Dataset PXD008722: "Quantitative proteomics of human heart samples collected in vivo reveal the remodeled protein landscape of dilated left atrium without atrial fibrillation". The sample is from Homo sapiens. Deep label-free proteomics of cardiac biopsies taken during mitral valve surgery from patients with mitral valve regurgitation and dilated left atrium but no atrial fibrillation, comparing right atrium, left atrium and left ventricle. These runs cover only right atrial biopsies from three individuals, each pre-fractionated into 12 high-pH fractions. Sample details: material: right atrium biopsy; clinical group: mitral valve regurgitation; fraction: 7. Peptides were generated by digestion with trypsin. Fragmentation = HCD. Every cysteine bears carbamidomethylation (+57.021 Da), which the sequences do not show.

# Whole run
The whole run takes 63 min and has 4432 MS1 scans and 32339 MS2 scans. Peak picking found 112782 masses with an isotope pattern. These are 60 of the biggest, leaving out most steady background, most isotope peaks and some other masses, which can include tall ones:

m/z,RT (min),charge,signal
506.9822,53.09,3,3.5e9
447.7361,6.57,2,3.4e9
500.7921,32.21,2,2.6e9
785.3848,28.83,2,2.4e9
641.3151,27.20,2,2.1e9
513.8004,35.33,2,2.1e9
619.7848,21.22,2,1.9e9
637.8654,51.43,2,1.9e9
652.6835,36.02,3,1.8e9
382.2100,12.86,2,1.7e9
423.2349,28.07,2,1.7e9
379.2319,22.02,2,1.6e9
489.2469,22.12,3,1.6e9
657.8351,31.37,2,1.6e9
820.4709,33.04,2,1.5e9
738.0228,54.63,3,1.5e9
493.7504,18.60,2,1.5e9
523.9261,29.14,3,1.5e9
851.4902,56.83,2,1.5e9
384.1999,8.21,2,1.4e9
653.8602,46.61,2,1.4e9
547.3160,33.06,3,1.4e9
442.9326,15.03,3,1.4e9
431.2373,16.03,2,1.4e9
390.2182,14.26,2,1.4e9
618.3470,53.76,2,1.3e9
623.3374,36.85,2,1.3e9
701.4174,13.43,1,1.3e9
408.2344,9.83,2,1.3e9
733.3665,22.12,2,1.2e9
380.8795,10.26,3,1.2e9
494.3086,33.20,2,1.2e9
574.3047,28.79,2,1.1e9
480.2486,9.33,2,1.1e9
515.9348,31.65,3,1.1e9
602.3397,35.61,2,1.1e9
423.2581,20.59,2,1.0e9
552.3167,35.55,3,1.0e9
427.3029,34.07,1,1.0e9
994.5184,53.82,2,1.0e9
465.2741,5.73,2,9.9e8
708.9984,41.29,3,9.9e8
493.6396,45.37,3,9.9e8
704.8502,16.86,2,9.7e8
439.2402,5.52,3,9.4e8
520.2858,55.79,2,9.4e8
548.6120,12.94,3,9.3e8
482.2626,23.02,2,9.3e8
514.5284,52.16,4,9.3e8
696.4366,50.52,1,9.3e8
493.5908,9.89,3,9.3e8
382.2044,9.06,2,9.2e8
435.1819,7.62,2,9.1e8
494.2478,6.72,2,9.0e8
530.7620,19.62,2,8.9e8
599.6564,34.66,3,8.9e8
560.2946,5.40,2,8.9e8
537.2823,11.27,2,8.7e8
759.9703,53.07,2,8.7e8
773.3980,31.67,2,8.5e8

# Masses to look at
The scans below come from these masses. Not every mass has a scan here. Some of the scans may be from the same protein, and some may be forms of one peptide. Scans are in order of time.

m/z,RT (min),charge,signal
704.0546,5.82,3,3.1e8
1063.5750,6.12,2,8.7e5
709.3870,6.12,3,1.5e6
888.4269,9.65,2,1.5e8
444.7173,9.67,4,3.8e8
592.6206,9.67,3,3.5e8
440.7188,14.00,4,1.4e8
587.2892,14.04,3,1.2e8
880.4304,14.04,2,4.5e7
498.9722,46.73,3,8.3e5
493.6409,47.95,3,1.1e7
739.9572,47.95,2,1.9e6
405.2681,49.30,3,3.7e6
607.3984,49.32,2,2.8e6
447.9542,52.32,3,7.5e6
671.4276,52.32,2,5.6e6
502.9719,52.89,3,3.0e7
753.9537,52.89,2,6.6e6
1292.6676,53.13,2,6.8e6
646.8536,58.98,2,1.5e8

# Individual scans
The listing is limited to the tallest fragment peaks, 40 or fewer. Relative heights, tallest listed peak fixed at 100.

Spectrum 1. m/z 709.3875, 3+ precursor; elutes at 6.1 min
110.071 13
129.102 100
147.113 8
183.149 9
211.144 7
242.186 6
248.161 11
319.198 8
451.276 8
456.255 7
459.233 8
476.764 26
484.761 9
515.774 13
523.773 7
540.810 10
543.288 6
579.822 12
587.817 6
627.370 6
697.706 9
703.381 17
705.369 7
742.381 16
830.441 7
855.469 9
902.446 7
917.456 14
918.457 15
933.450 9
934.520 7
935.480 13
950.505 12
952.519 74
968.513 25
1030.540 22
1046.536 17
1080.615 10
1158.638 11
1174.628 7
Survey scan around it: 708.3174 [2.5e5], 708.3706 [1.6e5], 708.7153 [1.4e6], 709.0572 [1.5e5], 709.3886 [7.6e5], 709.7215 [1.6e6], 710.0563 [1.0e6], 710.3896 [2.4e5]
Putative peptide: KKGHH(ox)EAEIKPLAQSHATK
How sure: very weak, 20%
Next best: KKGH(ox)HEAEIKPLAQSHATK [very weak, 20%]; KKGHH(ox)EAELKPLAQSHATK [very weak, 20%]; another sequence or form [weak, 40%]
Protein: Myoglobin (MB, P02144), if the peptide is right
Peak identities, assuming the first: b2++ (129.102), y9 (952.519), y9++ (476.764), p-H2O+++ (703.381), b9 (1046.536), y7 (742.381), y17++ (935.480), Imm-H (110.071), y2 (248.161), y10++ (540.810), y10 (1080.615), internal PL-CO (183.149), b8 (933.450), y8 (855.469), b4 (451.276), y3 (319.198), y1 (147.113), b10 (1174.628), b9++ (523.773), y4 (456.255), internal PL (211.144), internal IK (242.186), b10++ (587.817), y5 (543.288)

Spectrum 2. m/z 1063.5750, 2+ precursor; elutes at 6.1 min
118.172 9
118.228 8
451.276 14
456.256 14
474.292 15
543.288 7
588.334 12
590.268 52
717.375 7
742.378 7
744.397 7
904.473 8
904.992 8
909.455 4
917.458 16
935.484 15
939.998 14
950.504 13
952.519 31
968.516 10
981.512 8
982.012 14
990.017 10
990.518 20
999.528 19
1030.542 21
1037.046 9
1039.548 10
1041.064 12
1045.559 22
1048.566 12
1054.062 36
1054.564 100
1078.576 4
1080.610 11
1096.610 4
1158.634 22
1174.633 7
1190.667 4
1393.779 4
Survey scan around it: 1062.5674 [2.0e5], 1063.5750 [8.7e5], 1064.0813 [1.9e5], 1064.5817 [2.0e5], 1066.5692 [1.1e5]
Putative peptide: KKGHHEAEIKP(ox)LAQSHATK
How sure: weak, 40%
Next best: KKGHHEAELKP(ox)LAQSHATK [very weak, 35%]; another sequence or form [very weak, 25%]
Protein: Myoglobin (MB, P02144), if the peptide is right
Peak identities, assuming the first: p-H2O++ (1054.564), b10 (1158.634), b9 (1030.542), b18++ (990.518), y18++ (999.528), b8 (917.458), y17++ (935.484), b18-NH3++ (982.012), b17++ (939.998), y4 (456.256), b4 (451.276), y9-H2O (950.504), b5 (588.334), y9 (968.516), b18-H2O++ (981.512), b16++ (904.473), y5 (543.288), b6 (717.375), y7 (742.378), y10 (1096.610)

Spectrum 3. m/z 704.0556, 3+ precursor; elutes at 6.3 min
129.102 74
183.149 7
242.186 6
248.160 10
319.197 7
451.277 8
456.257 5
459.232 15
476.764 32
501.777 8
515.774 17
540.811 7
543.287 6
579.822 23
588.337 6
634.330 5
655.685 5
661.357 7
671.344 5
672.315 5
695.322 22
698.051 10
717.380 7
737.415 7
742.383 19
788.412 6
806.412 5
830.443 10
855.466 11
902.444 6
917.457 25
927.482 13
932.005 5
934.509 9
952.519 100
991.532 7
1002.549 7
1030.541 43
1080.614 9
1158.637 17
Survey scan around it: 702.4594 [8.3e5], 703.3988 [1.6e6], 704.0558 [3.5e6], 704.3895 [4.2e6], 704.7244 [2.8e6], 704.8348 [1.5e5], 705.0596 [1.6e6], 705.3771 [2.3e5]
Putative peptide: KKGHHEAEIKPLAQSHATK
How sure: weak, 55%
Next best: KKGHHEAELKPLAQSHATK [weak, 45%]
Protein: Myoglobin (MB, P02144)
Peak identities, assuming the first: y9 (952.519), b2++ (129.102), b9 (1030.541), y9++ (476.764), b8 (917.457), b10++ (579.822), y7 (742.383), b9++ (515.774), b10 (1158.637), b8++ (459.232), y17++ (927.482), y8 (855.466), y15++ (830.443), y2 (248.160), p-H2O+++ (698.051), y10 (1080.614), y9-H2O (934.509), b4 (451.277), a9 (1002.549), y18+++ (661.357), b6 (717.380), y10++ (540.811), y3 (319.197), y18++ (991.532), internal IK (242.186), b7 (788.412), y5 (543.287), b5 (588.337), y4 (456.257), y6 (671.344), b17++ (932.005), internal PLAQSH (634.330)

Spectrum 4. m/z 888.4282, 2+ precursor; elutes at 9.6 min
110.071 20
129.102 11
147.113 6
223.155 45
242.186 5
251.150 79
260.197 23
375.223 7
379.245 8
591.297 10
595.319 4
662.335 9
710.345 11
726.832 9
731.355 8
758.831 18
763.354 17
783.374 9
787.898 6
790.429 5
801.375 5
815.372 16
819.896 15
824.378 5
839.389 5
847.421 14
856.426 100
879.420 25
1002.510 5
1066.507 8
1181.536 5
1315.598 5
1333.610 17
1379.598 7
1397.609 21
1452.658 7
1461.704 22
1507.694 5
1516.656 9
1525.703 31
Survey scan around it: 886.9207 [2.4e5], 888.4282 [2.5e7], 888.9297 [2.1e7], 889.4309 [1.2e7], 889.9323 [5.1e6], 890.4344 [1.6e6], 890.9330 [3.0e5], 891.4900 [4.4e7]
Putative peptide: HLKSEDEM(ox)KASEDLK
How sure: very strong, 99%
Protein: Myoglobin (MB, P02144)
Peak identities: p-CH4SO++ (856.426), b2 (251.150), a2 (223.155), y13 (1525.703), p-H2O++ (879.420), y2 (260.197), y13-CH4SO (1461.704), y12 (1397.609), Imm-H (110.071), b13++ (758.831), y12-CH4SO (1333.610), y13++ (763.354), b14++ (815.372), y14++ (819.896), b6 (710.345), y1-H2O (129.102), y5 (591.297), b13 (1516.656), y6 (662.335), y13-CH4SO++ (731.355), b3 (379.245), y9 (1066.507), b13-CH4SO (1452.658), y12-H2O (1379.598), y3 (375.223), y14-CH4SO++ (787.898), y1 (147.113), y10 (1181.536), y9-CH4SO (1002.510), b7 (839.389), y2-H2O (242.186), y13-H2O (1507.694), y7 (790.429), b5 (595.319)

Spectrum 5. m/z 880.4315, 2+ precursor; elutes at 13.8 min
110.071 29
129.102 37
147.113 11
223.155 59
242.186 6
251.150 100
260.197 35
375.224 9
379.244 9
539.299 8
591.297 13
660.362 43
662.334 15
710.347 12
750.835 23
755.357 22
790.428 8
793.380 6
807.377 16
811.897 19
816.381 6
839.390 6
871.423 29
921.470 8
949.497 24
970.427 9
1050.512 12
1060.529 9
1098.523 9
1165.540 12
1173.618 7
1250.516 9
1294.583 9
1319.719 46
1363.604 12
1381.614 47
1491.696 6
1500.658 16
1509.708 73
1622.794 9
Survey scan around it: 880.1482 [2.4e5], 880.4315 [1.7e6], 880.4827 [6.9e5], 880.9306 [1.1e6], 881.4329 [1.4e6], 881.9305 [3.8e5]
Against scan 4, this peptide measures about 15.99 Da lighter. The peaks in common include scan 4's b6, b7, y1, y2, y3, y5, y6 and y7. Moved by the same mass, divided by the ion's charge: scan 4's b13 to 1500.658, b13++ to 750.835, b14++ to 807.377, y9 to 1050.512, y10 to 1165.540.
Putative peptide: HLKSEDEMKASEDLK
How sure: very strong, 99%
Protein: Myoglobin (MB, P02144)
Peak identities: b2 (251.150), y13 (1509.708), a2 (223.155), y12 (1381.614), y1-H2O (129.102), y2 (260.197), p-H2O++ (871.423), Imm-H (110.071), b13++ (750.835), y13++ (755.357), y14++ (811.897), b14++ (807.377), b13 (1500.658), y6 (662.334), y5 (591.297), y9 (1050.512), b6 (710.347), y10 (1165.540), y12-H2O (1363.604), y1 (147.113), b9 (1098.523), y11 (1294.583), b3 (379.244), b8 (970.427), y3 (375.224), y14 (1622.794), y8 (921.470), y7 (790.428), b7 (839.390), y13-H2O (1491.696), y2-H2O (242.186)

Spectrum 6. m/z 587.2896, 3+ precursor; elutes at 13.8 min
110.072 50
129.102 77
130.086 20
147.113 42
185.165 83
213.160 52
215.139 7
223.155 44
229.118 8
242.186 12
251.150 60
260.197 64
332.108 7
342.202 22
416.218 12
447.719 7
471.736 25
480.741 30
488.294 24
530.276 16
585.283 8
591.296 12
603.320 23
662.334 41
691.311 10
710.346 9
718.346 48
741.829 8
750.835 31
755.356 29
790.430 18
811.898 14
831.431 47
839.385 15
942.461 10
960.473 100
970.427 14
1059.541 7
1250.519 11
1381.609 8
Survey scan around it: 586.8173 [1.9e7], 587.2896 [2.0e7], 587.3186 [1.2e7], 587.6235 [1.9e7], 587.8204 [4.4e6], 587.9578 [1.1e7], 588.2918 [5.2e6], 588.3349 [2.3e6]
The same neutral mass as scan 5, in a different charge state and at about the same time. Shared peaks include that scan's y1, y2, y5, y6, y7, y12, y13++ and y14++.
Putative peptide: HLKSEDEMKASEDLK
How sure: very strong, 99%
Protein: Myoglobin (MB, P02144)
Peak identities: y1-H2O (129.102), y2 (260.197), b2 (251.150), Imm-H (110.072), a2 (223.155), y1 (147.113), y6 (662.334), b13++ (750.835), y13++ (755.356), y1-NH3 (130.086), y7 (790.430), b7 (839.385), b8 (970.427), y14++ (811.898), y5 (591.296), y2-H2O (242.186), y12++ (691.311), b6 (710.346), b10++ (585.283), b13-H2O++ (741.829), internal DL (229.118), y12 (1381.609), internal SED (332.108)

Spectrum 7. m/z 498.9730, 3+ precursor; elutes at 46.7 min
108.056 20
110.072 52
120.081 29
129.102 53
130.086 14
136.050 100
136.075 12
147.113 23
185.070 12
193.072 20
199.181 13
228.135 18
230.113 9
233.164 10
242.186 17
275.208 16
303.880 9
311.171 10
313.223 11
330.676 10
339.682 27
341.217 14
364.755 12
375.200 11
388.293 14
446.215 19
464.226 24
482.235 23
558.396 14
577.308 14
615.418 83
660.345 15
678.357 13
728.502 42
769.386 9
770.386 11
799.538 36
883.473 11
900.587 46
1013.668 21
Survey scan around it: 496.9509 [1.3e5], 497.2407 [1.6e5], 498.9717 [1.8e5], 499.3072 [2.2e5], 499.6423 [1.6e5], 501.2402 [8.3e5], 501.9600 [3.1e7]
Putative peptide: H(ox)GATVLTALGGILKK
How sure: moderate, 70%
Next best: another sequence or form [very weak, 30%]
Protein: Myoglobin (MB, P02144), if the peptide is right
Peak identities: y6 (615.418), y1-H2O (129.102), Imm-H (110.072), y9 (900.587), y7 (728.502), y8 (799.538), b7-H2O++ (339.682), b5-H2O (464.226), b5 (482.235), y1 (147.113), y10 (1013.668), b2-H2O (193.072), internal LGG (228.135), internal LK (242.186), y2 (275.208), y5 (558.396), b6-H2O (577.308), y1-NH3 (130.086), internal LGGI (341.217), y3 (388.293), b7-H2O (678.357), y7++ (364.755), b8-H2O++ (375.200), internal GAT (230.113)

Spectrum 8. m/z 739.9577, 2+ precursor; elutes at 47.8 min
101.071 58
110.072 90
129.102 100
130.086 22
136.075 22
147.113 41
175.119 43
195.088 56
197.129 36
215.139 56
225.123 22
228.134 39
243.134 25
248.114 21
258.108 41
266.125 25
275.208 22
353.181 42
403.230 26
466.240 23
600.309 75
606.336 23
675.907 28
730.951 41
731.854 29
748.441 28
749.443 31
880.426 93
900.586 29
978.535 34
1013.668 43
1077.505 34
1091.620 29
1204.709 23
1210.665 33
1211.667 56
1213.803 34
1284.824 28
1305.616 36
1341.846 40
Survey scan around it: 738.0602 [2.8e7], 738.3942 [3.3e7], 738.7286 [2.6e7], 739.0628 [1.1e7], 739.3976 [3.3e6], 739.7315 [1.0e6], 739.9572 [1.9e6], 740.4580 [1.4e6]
Putative peptide: HGATVLTALGGILKK
How sure: very strong, 99%
Protein: Myoglobin (MB, P02144)
Peak identities: y1-H2O (129.102), Imm-H (110.072), b2 (195.088), y10 (1013.668), y1 (147.113), p-H2O++ (730.951), y14 (1341.846), internal LGG (228.134), b11 (978.535), b12 (1091.620), y9 (900.586), y13 (1284.824), b3 (266.125), b5 (466.240), b13 (1204.709), y2 (275.208), y1-NH3 (130.086), b3-H2O (248.114)

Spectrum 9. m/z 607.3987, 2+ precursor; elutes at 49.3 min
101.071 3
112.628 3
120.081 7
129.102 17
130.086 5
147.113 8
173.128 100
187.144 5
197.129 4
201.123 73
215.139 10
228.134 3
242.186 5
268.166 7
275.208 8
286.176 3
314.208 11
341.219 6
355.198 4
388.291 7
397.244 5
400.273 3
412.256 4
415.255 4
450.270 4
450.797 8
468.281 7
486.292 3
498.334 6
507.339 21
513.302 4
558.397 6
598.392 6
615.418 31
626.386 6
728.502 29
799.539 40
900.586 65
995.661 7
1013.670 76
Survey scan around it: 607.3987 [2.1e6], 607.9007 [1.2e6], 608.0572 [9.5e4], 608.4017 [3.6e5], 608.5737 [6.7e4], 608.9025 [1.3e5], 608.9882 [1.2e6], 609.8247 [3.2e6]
Compared with scan 8, the neutral mass is about 265.12 Da lighter. The peaks in common include scan 8's y1, y2, y9 and y10. Moved by the same mass: that scan's b5 to 201.123 (b2 here).
Putative peptide: TVLTALGGILKK
How sure: very strong, 99%
Protein: Myoglobin (MB, P02144)
Peak identities: a2 (173.128), y10 (1013.670), b2 (201.123), y9 (900.586), y8 (799.539), y6 (615.418), y7 (728.502), y10++ (507.339), y1-H2O (129.102), b3 (314.208), internal LT (215.139), y1 (147.113), y9++ (450.797), y2 (275.208), internal LTA-H2O (268.166), y3 (388.291), b5-H2O (468.281), y10-H2O (995.661), y10-H2O++ (498.334), p-H2O++ (598.392), y5 (558.397), internal LGGI (341.219), b4-H2O (397.244), y1-NH3 (130.086), internal LK (242.186), internal LT-CO (187.144), b4 (415.255), internal LT-H2O (197.129), internal LGG (228.134), internal LTA (286.176), y8++ (400.273), b5 (486.292)

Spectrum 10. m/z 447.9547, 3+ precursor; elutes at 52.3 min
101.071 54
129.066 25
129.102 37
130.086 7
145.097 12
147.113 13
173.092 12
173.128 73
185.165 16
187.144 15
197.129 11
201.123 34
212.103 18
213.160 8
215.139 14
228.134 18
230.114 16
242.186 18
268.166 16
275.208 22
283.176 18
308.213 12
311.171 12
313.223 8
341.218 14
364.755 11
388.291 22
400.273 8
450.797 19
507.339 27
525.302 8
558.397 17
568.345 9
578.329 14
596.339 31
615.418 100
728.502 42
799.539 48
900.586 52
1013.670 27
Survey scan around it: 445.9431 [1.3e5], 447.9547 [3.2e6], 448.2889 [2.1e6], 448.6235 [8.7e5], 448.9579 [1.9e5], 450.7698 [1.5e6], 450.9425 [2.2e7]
Relative to scan 9, the neutral mass is about 128.06 Da heavier. Recurring here: that scan's y6, y7, y8, y8++, y9, y9++, y10 and y10++.
Putative peptide: GATVLTALGGILKK
How sure: very strong, 99%
Protein: Myoglobin (MB, P02144)
Peak identities: y6 (615.418), internal TV-CO (173.128), a2 (101.071), y9 (900.586), y8 (799.539), y7 (728.502), y1-H2O (129.102), internal TV (201.123), b7-H2O (596.339), y10 (1013.670), y10++ (507.339), b2 (129.066), y3 (388.291), y2 (275.208), y9++ (450.797), b3-H2O (212.103), internal LGG (228.134), internal LK (242.186), y5 (558.397), b3 (230.114), internal VL-CO (185.165), internal LT-CO (187.144), internal LGGI (341.218), internal LT (215.139), y1 (147.113), internal AT (173.092), b4-H2O (311.171), internal AT-CO (145.097), y6++ (308.213), internal LT-H2O (197.129), y7++ (364.755), y8++ (400.273), internal VL (213.160), b6-H2O (525.302), y1-NH3 (130.086)

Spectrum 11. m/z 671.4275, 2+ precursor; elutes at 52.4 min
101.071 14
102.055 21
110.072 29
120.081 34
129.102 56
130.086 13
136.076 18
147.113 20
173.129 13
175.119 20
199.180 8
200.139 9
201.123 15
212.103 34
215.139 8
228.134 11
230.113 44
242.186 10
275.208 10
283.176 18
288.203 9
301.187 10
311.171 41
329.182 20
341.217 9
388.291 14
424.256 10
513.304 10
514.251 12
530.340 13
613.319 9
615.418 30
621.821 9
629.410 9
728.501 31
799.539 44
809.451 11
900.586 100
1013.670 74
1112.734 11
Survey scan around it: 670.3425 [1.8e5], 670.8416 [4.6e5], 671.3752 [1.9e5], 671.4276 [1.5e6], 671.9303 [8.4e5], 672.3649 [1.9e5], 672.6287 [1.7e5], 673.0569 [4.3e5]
Same neutral mass as scan 10, in a different charge state and at about the same time. The peaks in common include that scan's y1, y2, y3, y6, y7, y8, y9 and y10.
Putative peptide: GATVLTALGGILKK
How sure: very strong, 99%
Protein: Myoglobin (MB, P02144)
Peak identities: y9 (900.586), y10 (1013.670), y1-H2O (129.102), b3 (230.113), y8 (799.539), b4-H2O (311.171), b3-H2O (212.103), y7 (728.501), y6 (615.418), y1 (147.113), b4 (329.182), internal TV (201.123), a2 (101.071), y3 (388.291), y1-NH3 (130.086), internal TV-CO (173.129), internal LGG (228.134), y11 (1112.734), b5-H2O (424.256), y2 (275.208), a4 (301.187), internal LK (242.186), internal LGGI (341.217), internal LT (215.139)

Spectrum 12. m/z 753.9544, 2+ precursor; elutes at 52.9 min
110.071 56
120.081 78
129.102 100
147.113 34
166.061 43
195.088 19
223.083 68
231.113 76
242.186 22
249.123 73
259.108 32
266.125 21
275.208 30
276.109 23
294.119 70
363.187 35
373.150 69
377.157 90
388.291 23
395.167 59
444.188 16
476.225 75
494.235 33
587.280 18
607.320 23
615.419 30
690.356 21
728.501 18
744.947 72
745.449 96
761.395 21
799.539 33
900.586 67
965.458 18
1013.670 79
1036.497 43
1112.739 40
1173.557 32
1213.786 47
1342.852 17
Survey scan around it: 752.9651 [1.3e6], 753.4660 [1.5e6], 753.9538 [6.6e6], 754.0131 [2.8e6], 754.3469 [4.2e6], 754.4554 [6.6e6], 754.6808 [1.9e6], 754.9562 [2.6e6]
Against scan 8, the neutral mass is about 27.99 Da heavier. Shared peaks include scan 8's y1, y2, y9 and y10. Shifted by that mass: scan 8's b2 to 223.083, b3 to 294.119, b5 to 494.235.
Putative peptide: (fo)-HGATVLTALGGILKK
How sure: strong, 90%
Protein: Myoglobin (MB, P02144)
Peak identities: y1-H2O (129.102), p-H2O++ M+1 (745.449), b4-H2O (377.157), y10 (1013.670), b5-H2O (476.225), p-H2O++ (744.947), b3 (294.119), b2 (223.083), y9 (900.586), b4 (395.167), Imm-H (110.071), y12 (1213.786), b1 (166.061), y11 (1112.739), y1 (147.113), y8 (799.539), b5 (494.235), y6 (615.419), y2 (275.208), b3-H2O (276.109), b6 (607.320), y3 (388.291), internal LK (242.186), b8-H2O (761.395), a3 (266.125), b7-H2O (690.356), a2 (195.088), y7 (728.501)

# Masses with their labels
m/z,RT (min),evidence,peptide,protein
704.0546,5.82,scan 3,KKGHHEAEIKPLAQSHATK (I or L uncertain),MB
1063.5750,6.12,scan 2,KKGHHEAEIKP(ox)LAQSHATK (only a guess),"MB, if the peptide is right"
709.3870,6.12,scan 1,KKGHH(ox)EAEIKPLAQSHATK (only a guess),"MB, if the peptide is right"
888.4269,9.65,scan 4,HLKSEDEM(ox)KASEDLK,MB
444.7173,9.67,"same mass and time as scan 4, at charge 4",HLKSEDEM(ox)KASEDLK,MB
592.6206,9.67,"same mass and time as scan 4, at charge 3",HLKSEDEM(ox)KASEDLK,MB
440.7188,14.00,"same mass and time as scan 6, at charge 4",HLKSEDEMKASEDLK,MB
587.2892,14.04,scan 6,HLKSEDEMKASEDLK,MB
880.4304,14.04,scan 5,HLKSEDEMKASEDLK,MB
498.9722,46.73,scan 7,H(ox)GATVLTALGGILKK (uncertain),"MB, if the peptide is right"
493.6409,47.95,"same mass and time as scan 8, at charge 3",HGATVLTALGGILKK,MB
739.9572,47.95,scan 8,HGATVLTALGGILKK,MB
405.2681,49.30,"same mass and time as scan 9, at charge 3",TVLTALGGILKK,MB
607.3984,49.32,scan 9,TVLTALGGILKK,MB
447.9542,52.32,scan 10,GATVLTALGGILKK,MB
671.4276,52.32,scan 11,GATVLTALGGILKK,MB
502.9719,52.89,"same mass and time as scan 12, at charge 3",(fo)-HGATVLTALGGILKK,MB
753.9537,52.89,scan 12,(fo)-HGATVLTALGGILKK,MB
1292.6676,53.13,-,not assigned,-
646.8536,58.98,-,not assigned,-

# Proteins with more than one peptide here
- Scans 3, 4, 5, 6, 8, 9, 10, 11 and 12: 5 peptides of Myoglobin (MB, P02144). These scans cover residues 49-63 and 65-97 of its 154 residues. Scans 1, 2 and 7 may belong here too.